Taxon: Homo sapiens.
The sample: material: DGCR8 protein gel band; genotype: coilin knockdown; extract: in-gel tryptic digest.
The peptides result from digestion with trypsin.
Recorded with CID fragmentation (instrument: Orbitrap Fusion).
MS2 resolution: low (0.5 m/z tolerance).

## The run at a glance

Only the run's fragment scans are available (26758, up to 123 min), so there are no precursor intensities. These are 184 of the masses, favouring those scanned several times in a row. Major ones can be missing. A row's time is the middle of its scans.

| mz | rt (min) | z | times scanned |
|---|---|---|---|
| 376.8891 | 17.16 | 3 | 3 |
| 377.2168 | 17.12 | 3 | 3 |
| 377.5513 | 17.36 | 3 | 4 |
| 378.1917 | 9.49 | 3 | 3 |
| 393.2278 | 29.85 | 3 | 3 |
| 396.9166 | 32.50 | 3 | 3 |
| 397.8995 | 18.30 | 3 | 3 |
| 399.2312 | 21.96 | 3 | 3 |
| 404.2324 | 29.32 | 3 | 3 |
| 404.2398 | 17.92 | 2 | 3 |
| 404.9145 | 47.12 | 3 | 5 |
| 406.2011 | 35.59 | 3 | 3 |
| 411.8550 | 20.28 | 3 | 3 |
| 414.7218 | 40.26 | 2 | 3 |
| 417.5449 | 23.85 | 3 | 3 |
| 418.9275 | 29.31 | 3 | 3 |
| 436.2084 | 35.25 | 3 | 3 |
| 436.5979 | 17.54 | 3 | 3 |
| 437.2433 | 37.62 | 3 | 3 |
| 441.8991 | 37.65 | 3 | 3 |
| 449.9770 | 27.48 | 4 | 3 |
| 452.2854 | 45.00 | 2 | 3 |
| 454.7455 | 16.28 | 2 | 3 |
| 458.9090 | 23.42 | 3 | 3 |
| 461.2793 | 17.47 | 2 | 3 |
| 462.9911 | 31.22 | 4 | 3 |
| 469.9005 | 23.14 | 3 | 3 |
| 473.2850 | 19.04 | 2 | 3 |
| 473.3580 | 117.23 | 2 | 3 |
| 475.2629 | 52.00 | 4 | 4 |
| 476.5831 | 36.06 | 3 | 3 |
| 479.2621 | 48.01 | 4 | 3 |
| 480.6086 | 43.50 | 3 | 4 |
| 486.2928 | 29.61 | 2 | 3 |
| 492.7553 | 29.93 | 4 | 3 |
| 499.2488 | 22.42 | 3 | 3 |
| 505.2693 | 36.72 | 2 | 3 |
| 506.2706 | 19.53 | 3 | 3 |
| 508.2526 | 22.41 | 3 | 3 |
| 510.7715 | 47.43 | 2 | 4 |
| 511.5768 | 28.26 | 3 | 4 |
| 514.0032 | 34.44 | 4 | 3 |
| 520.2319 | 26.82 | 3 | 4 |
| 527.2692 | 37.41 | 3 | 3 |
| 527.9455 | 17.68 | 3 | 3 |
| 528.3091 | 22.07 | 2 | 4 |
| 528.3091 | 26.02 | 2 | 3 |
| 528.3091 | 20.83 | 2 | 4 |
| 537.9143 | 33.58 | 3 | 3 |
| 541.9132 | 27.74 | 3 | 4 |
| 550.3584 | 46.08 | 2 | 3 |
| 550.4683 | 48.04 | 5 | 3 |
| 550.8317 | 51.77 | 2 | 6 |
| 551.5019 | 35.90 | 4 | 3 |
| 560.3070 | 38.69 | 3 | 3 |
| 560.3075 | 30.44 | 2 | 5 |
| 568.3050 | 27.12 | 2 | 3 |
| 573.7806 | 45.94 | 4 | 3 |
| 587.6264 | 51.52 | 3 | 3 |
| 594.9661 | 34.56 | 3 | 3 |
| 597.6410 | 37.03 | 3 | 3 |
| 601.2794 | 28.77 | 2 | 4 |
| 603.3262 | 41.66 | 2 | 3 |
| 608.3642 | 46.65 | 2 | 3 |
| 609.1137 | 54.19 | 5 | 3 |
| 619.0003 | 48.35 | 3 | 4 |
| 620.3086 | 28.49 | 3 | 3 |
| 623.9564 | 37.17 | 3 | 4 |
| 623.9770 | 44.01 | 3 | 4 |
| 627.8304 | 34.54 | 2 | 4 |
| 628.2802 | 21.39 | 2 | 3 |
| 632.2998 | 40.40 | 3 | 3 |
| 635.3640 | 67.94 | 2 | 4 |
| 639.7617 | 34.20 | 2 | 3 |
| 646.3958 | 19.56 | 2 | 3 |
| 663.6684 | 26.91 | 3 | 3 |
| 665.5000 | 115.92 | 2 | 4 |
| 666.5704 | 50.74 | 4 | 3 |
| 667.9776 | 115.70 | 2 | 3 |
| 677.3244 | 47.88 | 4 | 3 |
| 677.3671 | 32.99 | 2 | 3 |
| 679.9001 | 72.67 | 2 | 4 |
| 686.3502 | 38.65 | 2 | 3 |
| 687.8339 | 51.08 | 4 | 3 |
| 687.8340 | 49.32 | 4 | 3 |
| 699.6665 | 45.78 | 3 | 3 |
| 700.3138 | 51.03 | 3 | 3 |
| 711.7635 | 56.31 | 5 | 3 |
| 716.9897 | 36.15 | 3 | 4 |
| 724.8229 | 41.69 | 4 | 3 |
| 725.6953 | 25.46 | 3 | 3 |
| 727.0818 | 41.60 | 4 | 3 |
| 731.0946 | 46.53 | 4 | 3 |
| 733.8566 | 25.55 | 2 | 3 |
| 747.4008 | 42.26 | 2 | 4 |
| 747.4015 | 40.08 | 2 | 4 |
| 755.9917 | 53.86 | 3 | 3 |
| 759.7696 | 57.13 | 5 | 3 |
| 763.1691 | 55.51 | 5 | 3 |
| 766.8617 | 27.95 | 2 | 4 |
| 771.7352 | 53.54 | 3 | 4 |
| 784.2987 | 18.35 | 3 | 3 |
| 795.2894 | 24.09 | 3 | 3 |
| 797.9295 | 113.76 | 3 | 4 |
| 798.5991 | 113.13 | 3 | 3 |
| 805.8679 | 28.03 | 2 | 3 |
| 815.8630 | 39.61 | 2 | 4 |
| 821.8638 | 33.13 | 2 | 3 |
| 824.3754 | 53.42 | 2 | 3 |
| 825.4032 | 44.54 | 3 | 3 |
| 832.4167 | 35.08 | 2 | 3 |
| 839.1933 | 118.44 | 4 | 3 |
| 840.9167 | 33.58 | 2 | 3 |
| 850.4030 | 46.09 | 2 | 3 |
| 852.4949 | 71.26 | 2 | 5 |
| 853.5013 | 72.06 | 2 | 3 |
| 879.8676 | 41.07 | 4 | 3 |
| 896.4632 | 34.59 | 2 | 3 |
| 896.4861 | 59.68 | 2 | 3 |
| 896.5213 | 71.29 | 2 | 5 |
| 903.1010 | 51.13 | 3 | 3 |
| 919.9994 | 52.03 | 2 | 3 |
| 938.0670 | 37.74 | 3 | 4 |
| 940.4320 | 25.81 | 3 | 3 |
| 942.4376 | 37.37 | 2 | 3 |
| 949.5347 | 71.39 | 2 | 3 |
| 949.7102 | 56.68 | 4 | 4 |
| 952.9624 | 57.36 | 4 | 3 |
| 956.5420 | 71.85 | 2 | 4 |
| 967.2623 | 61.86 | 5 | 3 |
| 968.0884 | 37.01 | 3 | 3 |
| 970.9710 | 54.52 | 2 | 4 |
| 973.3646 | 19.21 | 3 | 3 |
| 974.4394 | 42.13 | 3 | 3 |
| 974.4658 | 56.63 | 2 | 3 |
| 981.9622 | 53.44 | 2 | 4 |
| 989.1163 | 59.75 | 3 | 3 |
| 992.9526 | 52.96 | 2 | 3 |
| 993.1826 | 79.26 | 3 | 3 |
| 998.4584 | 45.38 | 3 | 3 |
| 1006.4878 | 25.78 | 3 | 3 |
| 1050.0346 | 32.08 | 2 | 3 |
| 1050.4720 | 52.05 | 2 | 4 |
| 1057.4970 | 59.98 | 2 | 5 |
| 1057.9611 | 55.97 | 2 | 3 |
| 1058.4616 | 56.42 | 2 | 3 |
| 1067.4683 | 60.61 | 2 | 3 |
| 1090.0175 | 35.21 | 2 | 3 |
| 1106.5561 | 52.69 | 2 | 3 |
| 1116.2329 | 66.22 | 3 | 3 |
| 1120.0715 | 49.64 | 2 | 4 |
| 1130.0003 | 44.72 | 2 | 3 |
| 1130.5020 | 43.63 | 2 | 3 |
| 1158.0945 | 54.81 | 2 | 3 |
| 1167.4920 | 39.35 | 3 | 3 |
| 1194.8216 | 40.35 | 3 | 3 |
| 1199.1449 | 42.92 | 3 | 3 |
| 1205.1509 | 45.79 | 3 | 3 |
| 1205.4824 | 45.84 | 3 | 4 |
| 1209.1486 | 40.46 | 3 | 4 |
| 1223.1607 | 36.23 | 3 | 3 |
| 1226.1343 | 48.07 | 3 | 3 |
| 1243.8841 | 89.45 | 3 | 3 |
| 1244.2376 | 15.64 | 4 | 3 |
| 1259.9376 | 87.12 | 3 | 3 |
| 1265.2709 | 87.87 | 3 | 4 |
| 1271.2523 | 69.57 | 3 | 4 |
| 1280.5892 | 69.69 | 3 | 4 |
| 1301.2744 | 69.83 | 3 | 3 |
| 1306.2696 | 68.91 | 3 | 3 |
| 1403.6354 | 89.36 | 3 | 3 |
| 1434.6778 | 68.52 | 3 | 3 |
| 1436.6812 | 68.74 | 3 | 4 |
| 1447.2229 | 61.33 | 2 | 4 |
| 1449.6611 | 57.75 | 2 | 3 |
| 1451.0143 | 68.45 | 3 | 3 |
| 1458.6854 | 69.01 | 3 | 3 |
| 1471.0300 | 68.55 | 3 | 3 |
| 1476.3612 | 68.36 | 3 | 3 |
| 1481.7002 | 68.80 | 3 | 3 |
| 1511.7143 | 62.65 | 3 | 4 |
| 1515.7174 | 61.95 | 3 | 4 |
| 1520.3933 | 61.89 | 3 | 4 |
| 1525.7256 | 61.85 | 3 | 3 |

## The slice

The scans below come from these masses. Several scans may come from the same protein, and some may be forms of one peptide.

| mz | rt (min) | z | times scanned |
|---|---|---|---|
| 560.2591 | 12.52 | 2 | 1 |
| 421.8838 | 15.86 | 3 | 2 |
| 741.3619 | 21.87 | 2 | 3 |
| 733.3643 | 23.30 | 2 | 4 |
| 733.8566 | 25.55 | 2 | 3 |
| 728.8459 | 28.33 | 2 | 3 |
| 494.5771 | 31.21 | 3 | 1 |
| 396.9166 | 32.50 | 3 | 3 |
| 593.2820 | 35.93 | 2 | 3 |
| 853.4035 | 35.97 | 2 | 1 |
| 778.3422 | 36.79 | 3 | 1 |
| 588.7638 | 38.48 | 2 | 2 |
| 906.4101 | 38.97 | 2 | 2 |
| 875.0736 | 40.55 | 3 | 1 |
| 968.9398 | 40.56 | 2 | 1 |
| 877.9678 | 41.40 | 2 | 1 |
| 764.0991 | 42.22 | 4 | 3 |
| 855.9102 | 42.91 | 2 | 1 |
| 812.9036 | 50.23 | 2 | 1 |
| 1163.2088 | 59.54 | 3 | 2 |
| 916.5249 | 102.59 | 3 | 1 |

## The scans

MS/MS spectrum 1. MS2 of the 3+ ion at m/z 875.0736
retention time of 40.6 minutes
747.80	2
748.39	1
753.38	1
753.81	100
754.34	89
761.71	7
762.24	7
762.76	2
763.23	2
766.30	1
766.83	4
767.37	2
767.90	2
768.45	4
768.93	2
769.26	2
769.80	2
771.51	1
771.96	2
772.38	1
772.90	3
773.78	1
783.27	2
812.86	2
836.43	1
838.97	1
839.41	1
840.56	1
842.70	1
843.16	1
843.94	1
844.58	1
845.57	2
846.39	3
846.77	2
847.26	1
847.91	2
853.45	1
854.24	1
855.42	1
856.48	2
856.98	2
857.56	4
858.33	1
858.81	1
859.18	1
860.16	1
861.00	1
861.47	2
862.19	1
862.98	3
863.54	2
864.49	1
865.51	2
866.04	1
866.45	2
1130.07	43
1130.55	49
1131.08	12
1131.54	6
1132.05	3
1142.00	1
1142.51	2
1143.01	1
Call: no confident match

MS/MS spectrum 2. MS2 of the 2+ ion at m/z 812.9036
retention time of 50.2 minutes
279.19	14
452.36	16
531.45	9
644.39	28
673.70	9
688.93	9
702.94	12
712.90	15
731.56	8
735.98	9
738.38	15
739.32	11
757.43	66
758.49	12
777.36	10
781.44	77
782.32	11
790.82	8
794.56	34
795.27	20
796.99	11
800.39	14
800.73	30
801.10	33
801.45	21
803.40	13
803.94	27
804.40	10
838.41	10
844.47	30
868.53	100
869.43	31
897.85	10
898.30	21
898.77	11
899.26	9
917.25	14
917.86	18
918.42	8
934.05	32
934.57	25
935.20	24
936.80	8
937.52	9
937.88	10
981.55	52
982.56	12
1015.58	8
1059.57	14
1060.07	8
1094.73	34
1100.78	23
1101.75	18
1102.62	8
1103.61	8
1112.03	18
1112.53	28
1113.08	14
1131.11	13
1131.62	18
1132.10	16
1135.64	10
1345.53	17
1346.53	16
Call: AEC(+57.02)GLLLSPVSGDVHA (90%)
Source protein: Microprocessor complex subunit DGCR8 (DGCR8, Q8WYQ5)
Peak annotations: 644.39 (b6) | 712.90 (y14^2+) | 757.43 (b7) | 758.49 (b7 M+1) | 781.44 (y8) | 782.32 (y8 M+1) | 803.94 (p-H2O^2+) | 844.47 (b8) | 868.53 (y9) | 869.43 (y9 M+1) | 981.55 (y10) | 982.56 (y10 M+1) | 1094.73 (y11)

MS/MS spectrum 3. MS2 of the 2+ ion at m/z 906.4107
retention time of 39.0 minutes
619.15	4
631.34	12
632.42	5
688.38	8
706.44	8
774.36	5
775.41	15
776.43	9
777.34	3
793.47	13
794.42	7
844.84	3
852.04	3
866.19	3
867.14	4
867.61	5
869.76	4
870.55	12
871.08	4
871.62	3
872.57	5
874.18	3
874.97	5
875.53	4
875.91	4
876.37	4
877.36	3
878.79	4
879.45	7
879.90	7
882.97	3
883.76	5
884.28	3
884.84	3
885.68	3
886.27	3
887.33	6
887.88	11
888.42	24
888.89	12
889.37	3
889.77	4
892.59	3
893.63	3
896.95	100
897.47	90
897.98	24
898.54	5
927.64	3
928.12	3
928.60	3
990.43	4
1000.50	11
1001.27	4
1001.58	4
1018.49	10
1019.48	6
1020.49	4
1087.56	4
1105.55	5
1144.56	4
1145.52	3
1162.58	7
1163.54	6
Call: GTNSSDSEELSAGESITK (50%)
Source protein: AT-rich interactive domain-containing protein 4B (ARID4B, Q4LE39), if the peptide is right
Peak annotations: 631.34 (b7-H2O) | 632.42 (b7-H2O M+1) | 775.41 (y8-NH3) | 776.43 (y8-NH3 M+1) | 888.42 (y9-NH3) | 896.95 (p-H2O^2+)

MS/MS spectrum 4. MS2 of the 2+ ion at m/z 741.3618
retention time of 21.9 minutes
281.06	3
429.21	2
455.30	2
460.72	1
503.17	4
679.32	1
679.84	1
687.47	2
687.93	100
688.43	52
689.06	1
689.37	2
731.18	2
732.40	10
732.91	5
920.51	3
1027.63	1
Call: unassigned

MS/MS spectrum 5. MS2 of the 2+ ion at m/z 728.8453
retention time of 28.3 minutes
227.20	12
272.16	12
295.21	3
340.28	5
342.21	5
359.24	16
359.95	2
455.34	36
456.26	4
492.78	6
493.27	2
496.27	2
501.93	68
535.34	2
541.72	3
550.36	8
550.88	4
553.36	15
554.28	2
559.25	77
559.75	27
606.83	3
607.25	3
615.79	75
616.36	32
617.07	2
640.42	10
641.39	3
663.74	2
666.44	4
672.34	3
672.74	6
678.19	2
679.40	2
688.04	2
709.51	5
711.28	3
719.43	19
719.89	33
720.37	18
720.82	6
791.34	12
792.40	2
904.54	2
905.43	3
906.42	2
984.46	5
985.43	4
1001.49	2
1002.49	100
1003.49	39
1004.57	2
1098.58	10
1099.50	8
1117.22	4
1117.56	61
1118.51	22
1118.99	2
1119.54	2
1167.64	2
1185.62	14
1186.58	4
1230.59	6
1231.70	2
Call: LLIDPNC(+47.98)SGHSPR (90%)
Source protein: Microprocessor complex subunit DGCR8 (DGCR8, Q8WYQ5)
Peak annotations: 227.20 (b2) | 272.16 (y2) | 340.28 (b3) | 342.21 (y3-NH3) | 359.24 (y3) | 455.34 (b4) | 456.26 (b4 M+1) | 492.78 (y9-H2O^2+) | 496.27 (y4) | 501.93 (y9^2+) | 553.36 (y5) | 554.28 (y5 M+1) | 559.25 (y10^2+) | 606.83 (y11-H2O^2+) | 615.79 (y11^2+) | 640.42 (y6) | 641.39 (y6 M+1) | 666.44 (b6) | 672.34 (y12^2+) | 719.89 (p-H2O^2+) | 791.34 (y7) | 792.40 (y7 M+1) | 904.54 (b8) | 905.43 (y8) | 906.42 (y8 M+1) | 984.46 (y9-H2O) | 1002.49 (y9) | 1003.49 (y9 M+1) | 1098.58 (b10) | 1117.56 (y10) | 1118.51 (y10 M+1) | 1167.64 (b11-H2O) | 1185.62 (b11) | 1186.58 (b11 M+1) | 1230.59 (y11) | 1231.70 (y11 M+1)

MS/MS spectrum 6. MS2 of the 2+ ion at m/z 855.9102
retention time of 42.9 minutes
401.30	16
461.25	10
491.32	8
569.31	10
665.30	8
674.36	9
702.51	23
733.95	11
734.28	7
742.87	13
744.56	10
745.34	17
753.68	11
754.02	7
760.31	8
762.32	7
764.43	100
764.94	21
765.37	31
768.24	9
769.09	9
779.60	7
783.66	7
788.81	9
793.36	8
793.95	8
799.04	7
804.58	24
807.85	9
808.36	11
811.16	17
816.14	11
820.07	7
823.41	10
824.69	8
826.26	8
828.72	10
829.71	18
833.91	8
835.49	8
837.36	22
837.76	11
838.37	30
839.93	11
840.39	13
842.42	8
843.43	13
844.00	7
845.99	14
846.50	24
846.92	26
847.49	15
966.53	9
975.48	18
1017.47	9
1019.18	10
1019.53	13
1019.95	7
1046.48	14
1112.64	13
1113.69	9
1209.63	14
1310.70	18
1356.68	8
Call: LLQFYAETC(+57.02)P(+15.99)APER (70%)
Source protein: Unconventional myosin-Ic (MYO1C, O00159), if the peptide is right
Peak annotations: 401.30 (y3) | 665.30 (b5) | 742.87 (y12^2+) | 745.34 (y6) | 846.50 (y7) | 846.92 (p-H2O^2+) | 966.53 (b8) | 975.48 (y8) | 1046.48 (y9) | 1209.63 (y10) | 1310.70 (b11) | 1356.68 (y11)

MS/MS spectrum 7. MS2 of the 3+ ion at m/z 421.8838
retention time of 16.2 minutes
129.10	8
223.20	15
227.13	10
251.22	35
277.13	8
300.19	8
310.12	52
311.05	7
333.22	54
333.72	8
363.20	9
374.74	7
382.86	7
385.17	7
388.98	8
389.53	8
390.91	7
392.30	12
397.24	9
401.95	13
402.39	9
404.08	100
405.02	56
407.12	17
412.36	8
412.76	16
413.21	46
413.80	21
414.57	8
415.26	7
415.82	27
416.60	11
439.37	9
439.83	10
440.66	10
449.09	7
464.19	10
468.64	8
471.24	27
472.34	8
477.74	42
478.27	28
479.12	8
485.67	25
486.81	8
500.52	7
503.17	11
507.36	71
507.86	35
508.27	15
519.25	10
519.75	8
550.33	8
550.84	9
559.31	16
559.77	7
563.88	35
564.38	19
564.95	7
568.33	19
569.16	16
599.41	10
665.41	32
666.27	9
Call: HLGYKPEEYK (99%)
Source protein: Unconventional myosin-Ic (MYO1C, O00159)
Peak annotations: 223.20 (a2) | 251.22 (b2) | 300.19 (b5^2+) | 310.12 (y2) | 333.22 (y5^2+) | 397.24 (y6^2+) | 413.21 (b7^2+) | 439.37 (y3) | 471.24 (b4) | 472.34 (b4 M+1) | 477.74 (b8^2+) | 507.36 (y8^2+) | 550.33 (y4-H2O or b9-H2O^2+) | 559.31 (b9^2+) | 563.88 (y9^2+) | 568.33 (y4) | 599.41 (b5) | 665.41 (y5) | 666.27 (y5 M+1)

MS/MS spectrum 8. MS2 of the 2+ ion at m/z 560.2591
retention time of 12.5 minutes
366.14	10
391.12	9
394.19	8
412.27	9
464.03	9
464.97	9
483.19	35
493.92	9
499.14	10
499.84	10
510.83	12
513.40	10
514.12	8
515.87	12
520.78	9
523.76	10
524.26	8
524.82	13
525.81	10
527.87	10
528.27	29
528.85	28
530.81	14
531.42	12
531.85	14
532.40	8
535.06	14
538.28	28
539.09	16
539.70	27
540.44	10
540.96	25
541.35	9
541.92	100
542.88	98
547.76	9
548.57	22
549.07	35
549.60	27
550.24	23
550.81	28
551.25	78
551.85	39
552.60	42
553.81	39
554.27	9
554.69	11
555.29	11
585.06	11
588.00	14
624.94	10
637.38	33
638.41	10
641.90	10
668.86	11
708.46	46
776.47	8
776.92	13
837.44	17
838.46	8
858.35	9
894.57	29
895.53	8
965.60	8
Call: GPAGEAVM(+15.99)ESR (99%)
Source protein: Microprocessor complex subunit DGCR8 (DGCR8, Q8WYQ5)
Peak annotations: 391.12 (y3) | 394.19 (b5-H2O) | 412.27 (b5) | 483.19 (b6 or y9^2+) | 538.28 (y4) | 551.25 (p-H2O^2+) | 637.38 (y5) | 638.41 (y5 M+1) | 708.46 (y6) | 837.44 (y7) | 838.46 (y7 M+1) | 858.35 (b9) | 894.57 (y8) | 895.53 (y8 M+1) | 965.60 (y9)

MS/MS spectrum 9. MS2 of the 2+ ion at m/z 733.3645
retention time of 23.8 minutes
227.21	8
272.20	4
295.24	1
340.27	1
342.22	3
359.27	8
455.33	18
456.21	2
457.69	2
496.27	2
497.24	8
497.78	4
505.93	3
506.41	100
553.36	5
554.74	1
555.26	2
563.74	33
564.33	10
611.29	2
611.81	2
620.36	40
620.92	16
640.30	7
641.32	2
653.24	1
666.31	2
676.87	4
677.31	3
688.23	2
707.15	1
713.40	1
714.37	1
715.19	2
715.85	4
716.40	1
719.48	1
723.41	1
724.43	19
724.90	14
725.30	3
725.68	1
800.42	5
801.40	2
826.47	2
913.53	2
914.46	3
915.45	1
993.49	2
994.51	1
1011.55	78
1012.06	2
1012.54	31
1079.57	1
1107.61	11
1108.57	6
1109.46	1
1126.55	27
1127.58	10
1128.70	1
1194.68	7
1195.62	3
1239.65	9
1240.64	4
Relative to scan 5, this peptide measures about 9.04 Da heavier. The peaks in common include that scan's b2, b4, y2, y3, y5 and y6. Shifted by that mass: that scan's b8 to 913.53, b10 to 1107.61, b11 to 1194.68, y7 to 800.42, y8 to 914.46.
Call: LLIDPNC(+57.02)SGHSPR (99%)
Source protein: Microprocessor complex subunit DGCR8 (DGCR8, Q8WYQ5)
Peak annotations: 227.21 (b2) | 272.20 (y2) | 342.22 (y3-NH3) | 359.27 (y3) | 455.33 (b4) | 456.21 (b4 M+1) | 497.24 (y9-H2O^2+) | 506.41 (y9^2+) | 553.36 (y5) | 563.74 (y10^2+) | 620.36 (y11^2+) | 640.30 (y6) | 641.32 (y6 M+1) | 676.87 (y12^2+) | 724.43 (p-H2O^2+) | 800.42 (y7) | 801.40 (y7 M+1) | 826.47 (b7) | 913.53 (b8) | 914.46 (y8) | 915.45 (y8 M+1) | 993.49 (y9-H2O) | 1011.55 (y9) | 1107.61 (b10) | 1126.55 (y10) | 1127.58 (y10 M+1) | 1194.68 (b11) | 1195.62 (b11 M+1) | 1239.65 (y11) | 1240.64 (y11 M+1)

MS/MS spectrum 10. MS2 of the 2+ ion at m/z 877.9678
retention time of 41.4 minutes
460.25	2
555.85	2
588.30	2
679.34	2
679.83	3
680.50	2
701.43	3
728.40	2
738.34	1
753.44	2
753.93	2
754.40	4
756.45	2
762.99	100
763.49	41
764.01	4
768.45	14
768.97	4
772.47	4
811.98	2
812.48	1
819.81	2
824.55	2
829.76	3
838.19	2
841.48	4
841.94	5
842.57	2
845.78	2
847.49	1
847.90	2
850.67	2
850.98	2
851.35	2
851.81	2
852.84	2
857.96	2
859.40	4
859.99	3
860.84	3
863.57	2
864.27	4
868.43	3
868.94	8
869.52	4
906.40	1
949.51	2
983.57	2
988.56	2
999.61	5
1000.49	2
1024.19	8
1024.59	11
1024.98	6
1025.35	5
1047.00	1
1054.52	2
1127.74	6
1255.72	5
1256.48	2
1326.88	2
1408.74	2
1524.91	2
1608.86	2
Call: TEPTAQQNLALQLAEK (98%)
Source protein: Eukaryotic translation initiation factor 3 subunit C (EIF3C, Q99613) (or a close relative)
Peak annotations: 460.25 (y4) | 588.30 (y5) | 701.43 (y6) | 738.34 (b7-H2O) | 756.45 (b7) | 762.99 (y14^2+) | 772.47 (y7) | 868.94 (p-H2O^2+) | 999.61 (y9) | 1000.49 (y9 M+1) | 1054.52 (b10) | 1127.74 (y10) | 1255.72 (y11) | 1326.88 (y12) | 1408.74 (b13) | 1608.86 (b15)

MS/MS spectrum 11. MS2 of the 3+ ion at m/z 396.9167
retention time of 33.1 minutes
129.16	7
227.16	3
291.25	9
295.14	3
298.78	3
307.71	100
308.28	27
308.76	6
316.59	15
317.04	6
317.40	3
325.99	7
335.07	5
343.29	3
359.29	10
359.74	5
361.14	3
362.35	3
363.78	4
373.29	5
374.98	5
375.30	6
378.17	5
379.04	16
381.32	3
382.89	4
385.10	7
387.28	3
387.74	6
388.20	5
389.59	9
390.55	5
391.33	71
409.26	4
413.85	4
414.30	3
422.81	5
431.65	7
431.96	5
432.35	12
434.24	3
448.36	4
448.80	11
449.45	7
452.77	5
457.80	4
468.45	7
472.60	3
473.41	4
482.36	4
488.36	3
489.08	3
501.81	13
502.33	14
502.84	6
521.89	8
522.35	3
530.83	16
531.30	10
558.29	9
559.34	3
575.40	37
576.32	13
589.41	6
Call: KFSPDLKLLK (85%)
Source protein: Microprocessor complex subunit DGCR8 (DGCR8, Q8WYQ5)
Peak annotations: 307.71 (y5^2+) | 373.29 (y3) | 391.33 (p-H2O^3+) | 432.35 (a4) | 530.83 (y9^2+) | 575.40 (b5) | 576.32 (b5 M+1)

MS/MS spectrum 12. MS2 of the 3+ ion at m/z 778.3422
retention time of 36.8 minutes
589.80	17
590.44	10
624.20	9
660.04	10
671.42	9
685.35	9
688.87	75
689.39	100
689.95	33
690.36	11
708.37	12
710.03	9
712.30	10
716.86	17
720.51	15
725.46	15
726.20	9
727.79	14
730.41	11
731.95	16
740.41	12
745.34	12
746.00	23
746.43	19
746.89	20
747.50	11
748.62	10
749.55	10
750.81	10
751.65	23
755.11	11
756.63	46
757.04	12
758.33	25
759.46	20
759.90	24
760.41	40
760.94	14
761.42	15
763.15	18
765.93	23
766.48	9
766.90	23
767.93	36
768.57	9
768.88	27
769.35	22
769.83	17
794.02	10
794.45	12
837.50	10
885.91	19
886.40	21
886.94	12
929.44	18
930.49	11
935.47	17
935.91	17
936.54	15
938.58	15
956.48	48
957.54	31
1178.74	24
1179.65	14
Call: ETDESPSPLPC(+57.02)GPAGEAVM(+15.99)ESR at M+1 (70%)
Source protein: Microprocessor complex subunit DGCR8 (DGCR8, Q8WYQ5), if the peptide is right
Peak annotations: 688.87 (y13^2+) | 708.37 (y6) | 745.34 (y14^2+) | 746.43 (b7) | 794.02 (y15^2+) | 837.50 (y7 or y16^2+) | 885.91 (y17^2+) | 929.44 (y18^2+) | 956.48 (b9) | 957.54 (b9 M+1)

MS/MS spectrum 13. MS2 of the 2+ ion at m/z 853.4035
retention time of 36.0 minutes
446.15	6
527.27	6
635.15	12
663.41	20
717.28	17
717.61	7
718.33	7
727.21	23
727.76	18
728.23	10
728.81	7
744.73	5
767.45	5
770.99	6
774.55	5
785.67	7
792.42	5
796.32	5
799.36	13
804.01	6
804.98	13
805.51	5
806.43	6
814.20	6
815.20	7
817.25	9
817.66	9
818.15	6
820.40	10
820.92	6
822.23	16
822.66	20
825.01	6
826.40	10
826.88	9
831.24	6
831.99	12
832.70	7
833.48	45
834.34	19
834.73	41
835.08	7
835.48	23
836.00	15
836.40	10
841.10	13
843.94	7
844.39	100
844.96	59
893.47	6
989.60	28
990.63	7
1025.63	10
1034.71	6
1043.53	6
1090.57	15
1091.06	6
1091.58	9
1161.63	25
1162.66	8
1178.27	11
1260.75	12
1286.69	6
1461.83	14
Call: PFGGSVGDGVGIGGESADK (99%)
Source protein: Microprocessor complex subunit DGCR8 (DGCR8, Q8WYQ5)
Peak annotations: 527.27 (b6-H2O) | 663.41 (y7) | 717.28 (b8) | 774.55 (b9) | 804.98 (y18^2+) | 833.48 (y9) | 834.34 (y9 M+1) | 844.39 (p-H2O^2+) | 989.60 (y11) | 990.63 (y11 M+1) | 1025.63 (b12-H2O) | 1043.53 (b12) | 1161.63 (y13) | 1162.66 (y13 M+1) | 1260.75 (y14) | 1286.69 (b15) | 1461.83 (y17)

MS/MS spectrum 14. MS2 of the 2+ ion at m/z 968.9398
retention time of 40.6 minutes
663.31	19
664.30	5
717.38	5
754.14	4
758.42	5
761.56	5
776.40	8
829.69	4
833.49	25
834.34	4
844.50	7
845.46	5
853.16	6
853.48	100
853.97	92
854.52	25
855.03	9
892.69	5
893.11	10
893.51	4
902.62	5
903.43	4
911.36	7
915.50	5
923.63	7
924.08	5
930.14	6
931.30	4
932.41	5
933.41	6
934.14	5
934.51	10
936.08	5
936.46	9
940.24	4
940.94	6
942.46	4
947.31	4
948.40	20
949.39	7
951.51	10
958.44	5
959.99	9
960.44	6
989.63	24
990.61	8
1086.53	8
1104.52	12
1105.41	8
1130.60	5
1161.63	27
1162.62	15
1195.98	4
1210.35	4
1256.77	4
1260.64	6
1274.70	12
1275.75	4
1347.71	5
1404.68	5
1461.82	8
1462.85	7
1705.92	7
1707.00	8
Relative to scan 13, this peptide measures about 231.07 Da heavier. Shared peaks include scan 13's y7, y11, y14 and y17. Moved by the same mass: that scan's b8 to 948.40 (b10 here), b12 to 1274.70 (b14 here).
Call: AC(+57.02)PFGGSVGDGVGIGGESADK (99%)
Source protein: Microprocessor complex subunit DGCR8 (DGCR8, Q8WYQ5)
Peak annotations: 663.31 (y7) | 664.30 (y7 M+1) | 833.49 (y9 or b9) | 853.48 (y19^2+) | 915.50 (y10-NH3) | 948.40 (b10) | 949.39 (b10 M+1) | 959.99 (p-H2O^2+) | 989.63 (y11) | 990.61 (y11 M+1) | 1086.53 (b12-H2O) | 1104.52 (b12 or y12) | 1161.63 (y13 or b13) | 1256.77 (b14-H2O) | 1260.64 (y14) | 1274.70 (b14) | 1275.75 (b14 M+1) | 1347.71 (y15) | 1404.68 (y16) | 1461.82 (y17) | 1462.85 (y17 M+1) | 1705.92 (y19) | 1707.00 (y19 M+1)

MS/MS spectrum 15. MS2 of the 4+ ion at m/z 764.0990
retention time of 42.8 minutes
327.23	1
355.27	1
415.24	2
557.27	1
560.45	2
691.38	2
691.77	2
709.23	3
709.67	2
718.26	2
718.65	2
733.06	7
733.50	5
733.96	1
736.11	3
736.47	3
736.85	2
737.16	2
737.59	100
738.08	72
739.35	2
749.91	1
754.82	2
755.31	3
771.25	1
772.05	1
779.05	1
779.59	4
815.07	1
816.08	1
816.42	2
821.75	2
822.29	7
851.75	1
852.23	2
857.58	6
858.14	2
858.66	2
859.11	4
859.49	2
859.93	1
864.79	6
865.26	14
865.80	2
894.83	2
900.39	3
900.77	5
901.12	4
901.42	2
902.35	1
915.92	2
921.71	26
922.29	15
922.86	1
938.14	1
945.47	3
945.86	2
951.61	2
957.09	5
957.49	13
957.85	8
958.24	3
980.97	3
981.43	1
Call: IAGLEQEDLVEAH(+15.99)GTFYTSHC(+57.02)VSASC(+57.02)R (30%)
Source protein: NAD-dependent protein deacetylase sirtuin-2 (SIRT2, Q8IXJ6), if the peptide is right
Peak annotations: 737.59 (y12^2+) | 822.29 (y7-NH3) | 945.47 (b17^2+) | 957.49 (y25^3+)

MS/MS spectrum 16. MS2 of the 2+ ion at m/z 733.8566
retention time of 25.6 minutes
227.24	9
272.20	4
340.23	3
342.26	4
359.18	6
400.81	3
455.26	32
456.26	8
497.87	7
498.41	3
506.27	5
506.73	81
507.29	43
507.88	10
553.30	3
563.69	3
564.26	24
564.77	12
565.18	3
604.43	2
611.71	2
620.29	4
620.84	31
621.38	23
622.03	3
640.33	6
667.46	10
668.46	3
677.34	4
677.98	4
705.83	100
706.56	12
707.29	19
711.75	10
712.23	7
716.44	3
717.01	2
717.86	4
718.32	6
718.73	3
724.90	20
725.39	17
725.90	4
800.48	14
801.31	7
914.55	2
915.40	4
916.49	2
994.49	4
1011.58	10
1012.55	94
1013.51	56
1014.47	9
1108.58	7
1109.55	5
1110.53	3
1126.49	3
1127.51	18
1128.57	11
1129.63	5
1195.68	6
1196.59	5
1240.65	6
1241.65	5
Compared with scan 9, the neutral mass is about 0.98 Da heavier. The peaks in common include that scan's y2, y3, y5, y6, y7, y9^2+, y11^2+ and y12^2+.
Call: LLIDPN(+0.98)C(+57.02)SGHSPR (99%)
Source protein: Microprocessor complex subunit DGCR8 (DGCR8, Q8WYQ5)
Peak annotations: 227.24 (b2) | 272.20 (y2) | 340.23 (b3) | 342.26 (y3-NH3) | 359.18 (y3) | 400.81 (y7^2+) | 455.26 (b4) | 456.26 (b4 M+1) | 506.73 (y9^2+) | 553.30 (y5) | 564.26 (y10^2+) | 620.84 (y11^2+) | 640.33 (y6) | 667.46 (b6) | 668.46 (b6 M+1) | 677.34 (y12^2+) | 724.90 (p-H2O^2+) | 800.48 (y7) | 801.31 (y7 M+1) | 914.55 (b8) | 915.40 (y8) | 916.49 (y8 M+1) | 994.49 (y9-H2O) | 1012.55 (y9) | 1013.51 (y9 M+1) | 1108.58 (b10) | 1127.51 (y10) | 1128.57 (y10 M+1) | 1195.68 (b11) | 1196.59 (b11 M+1) | 1240.65 (y11) | 1241.65 (y11 M+1)

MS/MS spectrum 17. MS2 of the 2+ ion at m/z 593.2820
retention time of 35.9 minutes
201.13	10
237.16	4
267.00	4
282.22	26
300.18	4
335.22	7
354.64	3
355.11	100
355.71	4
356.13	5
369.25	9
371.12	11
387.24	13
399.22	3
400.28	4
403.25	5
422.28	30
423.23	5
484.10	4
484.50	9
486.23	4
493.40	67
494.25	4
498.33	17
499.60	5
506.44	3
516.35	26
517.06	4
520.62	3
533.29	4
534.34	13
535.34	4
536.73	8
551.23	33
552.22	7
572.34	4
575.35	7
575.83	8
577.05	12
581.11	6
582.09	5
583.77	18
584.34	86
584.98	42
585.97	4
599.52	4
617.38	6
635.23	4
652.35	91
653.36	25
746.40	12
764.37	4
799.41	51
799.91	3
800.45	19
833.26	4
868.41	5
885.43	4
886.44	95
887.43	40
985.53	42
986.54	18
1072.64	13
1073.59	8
Call: ISVSFTESC(+57.02)R (99%)
Source protein: Microprocessor complex subunit DGCR8 (DGCR8, Q8WYQ5)
Peak annotations: 201.13 (b2) | 282.22 (b3-H2O) | 300.18 (b3) | 335.22 (y2) | 369.25 (b4-H2O) | 387.24 (b4) | 400.28 (y6^2+) | 422.28 (y3) | 423.23 (y3 M+1) | 484.50 (y8-H2O^2+) | 493.40 (y8^2+) | 516.35 (b5-H2O) | 533.29 (y4-H2O) | 534.34 (b5) | 535.34 (b5 M+1) | 536.73 (y9^2+) | 551.23 (y4) | 552.22 (y4 M+1) | 584.34 (p-H2O^2+) | 617.38 (b6-H2O) | 652.35 (y5) | 653.36 (y5 M+1) | 746.40 (b7-H2O) | 764.37 (b7) | 799.41 (y6) | 868.41 (y7-H2O) | 886.44 (y7) | 887.43 (y7 M+1) | 985.53 (y8) | 986.54 (y8 M+1) | 1072.64 (y9) | 1073.59 (y9 M+1)

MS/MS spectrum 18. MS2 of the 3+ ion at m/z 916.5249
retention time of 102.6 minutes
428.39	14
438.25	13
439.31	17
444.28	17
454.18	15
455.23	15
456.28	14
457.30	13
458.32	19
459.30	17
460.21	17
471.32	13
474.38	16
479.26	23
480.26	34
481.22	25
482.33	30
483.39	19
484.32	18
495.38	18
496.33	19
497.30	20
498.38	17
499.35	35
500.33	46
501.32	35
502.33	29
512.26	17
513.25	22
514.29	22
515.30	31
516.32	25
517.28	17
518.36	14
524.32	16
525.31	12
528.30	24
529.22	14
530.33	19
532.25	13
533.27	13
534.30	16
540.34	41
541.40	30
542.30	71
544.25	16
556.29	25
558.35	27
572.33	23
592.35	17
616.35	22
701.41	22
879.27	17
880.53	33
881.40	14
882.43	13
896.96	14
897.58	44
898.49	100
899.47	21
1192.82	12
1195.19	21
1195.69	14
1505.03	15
Call: none found

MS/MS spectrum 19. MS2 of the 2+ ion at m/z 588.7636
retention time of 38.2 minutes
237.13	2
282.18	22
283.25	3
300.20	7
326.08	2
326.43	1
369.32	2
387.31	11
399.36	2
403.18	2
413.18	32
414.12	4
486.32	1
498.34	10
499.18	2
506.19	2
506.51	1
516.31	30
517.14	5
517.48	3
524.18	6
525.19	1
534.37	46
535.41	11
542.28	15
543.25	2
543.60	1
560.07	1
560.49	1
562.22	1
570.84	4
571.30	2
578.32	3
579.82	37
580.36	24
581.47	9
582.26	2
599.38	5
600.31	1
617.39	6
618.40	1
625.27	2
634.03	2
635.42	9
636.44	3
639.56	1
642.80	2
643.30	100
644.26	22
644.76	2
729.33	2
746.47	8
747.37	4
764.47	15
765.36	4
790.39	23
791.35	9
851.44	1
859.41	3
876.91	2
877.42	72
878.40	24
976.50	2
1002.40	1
Compared with scan 17, the neutral mass is about 9.04 Da lighter. The peaks in common include scan 17's b3, b4, b5 and b7. Shifted by that mass: scan 17's y2 to 326.08, y3 to 413.18, y4 to 542.28, y5 to 643.30, y6 to 790.39.
Call: ISVSFTESC(+47.98)R (90%)
Source protein: Microprocessor complex subunit DGCR8 (DGCR8, Q8WYQ5)
Peak annotations: 282.18 (b3-H2O) | 300.20 (b3) | 326.08 (y2) | 369.32 (b4-H2O) | 387.31 (b4) | 413.18 (y3) | 414.12 (y3 M+1) | 516.31 (b5-H2O) | 517.14 (b5-H2O M+1) | 524.18 (y4-H2O) | 534.37 (b5) | 535.41 (b5 M+1) | 542.28 (y4) | 543.25 (y4 M+1) | 579.82 (p-H2O^2+) | 617.39 (b6-H2O) | 618.40 (b6-H2O M+1) | 625.27 (y5-H2O) | 635.42 (b6) | 636.44 (b6 M+1) | 643.30 (y5) | 644.26 (y5 M+1) | 746.47 (b7-H2O) | 747.37 (b7-H2O M+1) | 764.47 (b7) | 765.36 (b7 M+1) | 790.39 (y6) | 791.35 (y6 M+1) | 851.44 (b8) | 859.41 (y7-H2O) | 877.42 (y7) | 878.40 (y7 M+1) | 976.50 (y8)

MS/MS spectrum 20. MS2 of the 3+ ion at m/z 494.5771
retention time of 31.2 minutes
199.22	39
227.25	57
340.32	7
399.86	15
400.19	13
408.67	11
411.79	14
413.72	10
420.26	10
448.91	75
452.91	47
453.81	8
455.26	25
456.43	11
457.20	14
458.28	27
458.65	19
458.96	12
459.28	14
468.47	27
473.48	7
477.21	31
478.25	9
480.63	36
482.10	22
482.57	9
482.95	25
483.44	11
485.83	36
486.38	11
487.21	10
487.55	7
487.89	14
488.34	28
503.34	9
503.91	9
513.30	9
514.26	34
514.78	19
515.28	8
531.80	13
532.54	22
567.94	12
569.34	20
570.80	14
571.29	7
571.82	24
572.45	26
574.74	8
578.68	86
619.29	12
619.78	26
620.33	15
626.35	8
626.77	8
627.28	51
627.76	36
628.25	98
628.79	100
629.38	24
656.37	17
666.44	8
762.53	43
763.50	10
Against scan 9, this peptide measures about 16.00 Da heavier. The peaks in common include that scan's b2 and b4. Shifted by that mass, divided by the ion's charge: that scan's y5 to 569.34, y6 to 656.37, y9^2+ to 514.26, y10^2+ to 571.82, y11^2+ to 628.25.
Call: LLIDPNC(+57.02)SGH(+15.99)SPR (55%); or LLIDPNC(+57.02)SGHSP(+15.99)R (15%)
Source protein: Microprocessor complex subunit DGCR8 (DGCR8, Q8WYQ5), if the peptide is right
Peak annotations, taking the likeliest candidate: 199.22 (a2) | 227.25 (b2) | 340.32 (b3) | 408.67 (y7^2+) | 413.72 (b7^2+) | 455.26 (b4) | 485.83 (b9^2+) | 514.26 (y9^2+) | 569.34 (y5) | 571.82 (y10^2+) | 628.25 (y11^2+) | 656.37 (y6) | 666.44 (b6)

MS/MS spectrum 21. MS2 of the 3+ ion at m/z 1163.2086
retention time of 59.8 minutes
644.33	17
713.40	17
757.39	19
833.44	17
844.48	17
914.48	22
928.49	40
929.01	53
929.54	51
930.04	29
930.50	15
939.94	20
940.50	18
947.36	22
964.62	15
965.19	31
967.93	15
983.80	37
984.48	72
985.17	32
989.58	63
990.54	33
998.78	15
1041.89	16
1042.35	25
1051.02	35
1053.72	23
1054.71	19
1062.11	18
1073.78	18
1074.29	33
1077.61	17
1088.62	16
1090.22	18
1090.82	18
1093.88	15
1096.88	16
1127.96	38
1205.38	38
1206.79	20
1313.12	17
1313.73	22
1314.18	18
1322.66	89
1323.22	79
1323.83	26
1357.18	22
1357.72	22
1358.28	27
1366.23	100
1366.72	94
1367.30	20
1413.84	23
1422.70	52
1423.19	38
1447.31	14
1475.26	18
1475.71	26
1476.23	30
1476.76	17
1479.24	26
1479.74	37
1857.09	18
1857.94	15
Call: AEC(+57.02)GLLLSPVSGDVH(+15.99)AC(+57.02)PFGGSVGDGVGIGGESADK (20%); or AEC(+57.02)GLLLSPVSGDVHAC(+57.02)P(+15.99)FGGSVGDGVGIGGESADK (5%); or AEC(+57.02)GLLLSP(+15.99)VSGDVHAC(+57.02)PFGGSVGDGVGIGGESADK (5%)
Source protein: Microprocessor complex subunit DGCR8 (DGCR8, Q8WYQ5), if the peptide is right
Peak annotations, taking the likeliest candidate: 644.33 (b6) | 757.39 (b7) | 833.44 (y9) | 844.48 (b8) | 914.48 (y10-H2O) | 940.50 (b18^2+) | 989.58 (y11) | 990.54 (y11 M+1) | 1042.35 (b20^2+) | 1062.11 (b21-H2O^2+) | 1096.88 (y34^3+) | 1313.73 (y28-H2O^2+) | 1322.66 (y28^2+) | 1366.23 (y29^2+) | 1422.70 (y30^2+) | 1479.24 (y31^2+)

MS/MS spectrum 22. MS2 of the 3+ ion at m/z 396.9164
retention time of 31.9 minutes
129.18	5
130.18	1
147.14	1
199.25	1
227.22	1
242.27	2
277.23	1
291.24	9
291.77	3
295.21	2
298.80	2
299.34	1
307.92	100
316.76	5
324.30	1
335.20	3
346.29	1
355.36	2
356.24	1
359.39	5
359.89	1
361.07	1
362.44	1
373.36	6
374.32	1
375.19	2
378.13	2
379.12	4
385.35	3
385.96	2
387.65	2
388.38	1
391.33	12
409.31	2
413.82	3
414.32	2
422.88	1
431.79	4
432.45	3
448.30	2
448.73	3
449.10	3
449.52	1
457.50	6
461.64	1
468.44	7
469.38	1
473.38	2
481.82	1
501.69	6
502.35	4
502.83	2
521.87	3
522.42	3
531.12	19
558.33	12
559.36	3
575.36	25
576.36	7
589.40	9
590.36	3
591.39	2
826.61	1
Same precursor as scan 11. Recurring here: scan 11's b5, y3, y5^2+ and y9^2+.
Call: KFSPDLKLLK (99%)
Source protein: Microprocessor complex subunit DGCR8 (DGCR8, Q8WYQ5)
Peak annotations: 129.18 (y1-H2O) | 307.92 (y5^2+) | 335.20 (a3) | 355.36 (y3-H2O) | 373.36 (y3) | 374.32 (y3 M+1) | 391.33 (p-H2O^3+) | 413.82 (y7^2+) | 457.50 (y8^2+) | 531.12 (y9^2+) | 558.33 (b5-NH3) | 559.36 (b5-NH3 M+1) | 575.36 (b5) | 576.36 (b5 M+1)

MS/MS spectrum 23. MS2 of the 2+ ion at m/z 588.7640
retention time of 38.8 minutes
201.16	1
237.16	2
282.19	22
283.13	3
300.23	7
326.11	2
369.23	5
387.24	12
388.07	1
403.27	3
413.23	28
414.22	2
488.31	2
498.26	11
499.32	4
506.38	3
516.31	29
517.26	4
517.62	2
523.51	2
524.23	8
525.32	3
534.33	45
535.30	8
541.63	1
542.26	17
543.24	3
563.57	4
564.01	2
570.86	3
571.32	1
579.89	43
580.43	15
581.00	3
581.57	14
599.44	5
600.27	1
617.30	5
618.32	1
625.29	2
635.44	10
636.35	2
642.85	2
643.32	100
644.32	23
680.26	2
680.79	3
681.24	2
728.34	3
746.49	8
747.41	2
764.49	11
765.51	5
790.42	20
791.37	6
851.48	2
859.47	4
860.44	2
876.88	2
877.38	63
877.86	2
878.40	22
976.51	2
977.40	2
Same precursor as scan 19. Shared peaks include scan 19's b7, b8, y2, y3, y4, y5, y6 and y7.
Call: ISVSFTESC(+47.98)R (90%)
Source protein: Microprocessor complex subunit DGCR8 (DGCR8, Q8WYQ5)
Peak annotations: 282.19 (b3-H2O) | 300.23 (b3) | 326.11 (y2) | 369.23 (b4-H2O) | 387.24 (b4) | 388.07 (b4 M+1) | 413.23 (y3) | 414.22 (y3 M+1) | 506.38 (a5) | 516.31 (b5-H2O) | 517.26 (b5-H2O M+1) | 524.23 (y4-H2O) | 534.33 (b5) | 535.30 (b5 M+1) | 542.26 (y4) | 543.24 (y4 M+1) | 579.89 (p-H2O^2+) | 625.29 (y5-H2O) | 635.44 (b6) | 636.35 (b6 M+1) | 643.32 (y5) | 644.32 (y5 M+1) | 746.49 (b7-H2O) | 747.41 (b7-H2O M+1) | 764.49 (b7) | 765.51 (b7 M+1) | 790.42 (y6) | 791.37 (y6 M+1) | 851.48 (b8) | 859.47 (y7-H2O) | 877.38 (y7)

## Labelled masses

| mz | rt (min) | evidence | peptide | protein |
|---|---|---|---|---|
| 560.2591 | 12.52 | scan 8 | GPAGEAVM(+15.99)ESR | DGCR8 |
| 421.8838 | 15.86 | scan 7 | HLGYKPEEYK | MYO1C |
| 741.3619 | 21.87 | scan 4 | unlabelled | - |
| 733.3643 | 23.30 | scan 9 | LLIDPNC(+57.02)SGHSPR | DGCR8 |
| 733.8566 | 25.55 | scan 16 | LLIDPN(+0.98)C(+57.02)SGHSPR | DGCR8 |
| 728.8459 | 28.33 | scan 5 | LLIDPNC(+47.98)SGHSPR | DGCR8 |
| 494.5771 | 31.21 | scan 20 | LLIDPNC(+57.02)SGH(+15.99)SPR (uncertain) | DGCR8, if the peptide is right |
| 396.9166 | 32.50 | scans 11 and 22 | KFSPDLKLLK | DGCR8 |
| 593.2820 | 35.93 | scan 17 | ISVSFTESC(+57.02)R | DGCR8 |
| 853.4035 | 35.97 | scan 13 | PFGGSVGDGVGIGGESADK | DGCR8 |
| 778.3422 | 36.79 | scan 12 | ETDESPSPLPC(+57.02)GPAGEAVM(+15.99)ESR at M+1 (uncertain) | DGCR8, if the peptide is right |
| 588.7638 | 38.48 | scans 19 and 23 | ISVSFTESC(+47.98)R | DGCR8 |
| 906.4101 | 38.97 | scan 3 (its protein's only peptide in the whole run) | GTNSSDSEELSAGESITK (only a guess) | ARID4B, if the peptide is right (rests on one peptide) |
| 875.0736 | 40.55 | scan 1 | unlabelled | - |
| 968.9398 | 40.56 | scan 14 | AC(+57.02)PFGGSVGDGVGIGGESADK | DGCR8 |
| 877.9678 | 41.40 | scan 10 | TEPTAQQNLALQLAEK | EIF3C (or a close relative) |
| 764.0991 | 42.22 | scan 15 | IAGLEQEDLVEAH(+15.99)GTFYTSHC(+57.02)VSASC(+57.02)R (only a guess) | SIRT2, if the peptide is right |
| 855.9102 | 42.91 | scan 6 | LLQFYAETC(+57.02)P(+15.99)APER (uncertain) | MYO1C, if the peptide is right |
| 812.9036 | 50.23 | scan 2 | AEC(+57.02)GLLLSPVSGDVHA | DGCR8 |
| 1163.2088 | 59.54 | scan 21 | AEC(+57.02)GLLLSPVSGDVH(+15.99)AC(+57.02)PFGGSVGDGVGIGGESADK (only a guess) | DGCR8, if the peptide is right |
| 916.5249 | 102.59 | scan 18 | unlabelled | - |

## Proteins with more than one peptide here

- Scans 2, 5, 8, 9, 11, 13, 14, 16, 17, 19, 22 and 23: 7 peptides of Microprocessor complex subunit DGCR8 (DGCR8, Q8WYQ5). These scans cover residues 13-23, 85-97, 107-116, 120-129 and 146-181 of its 773 residues. Scans 12, 20 and 21 may belong here too.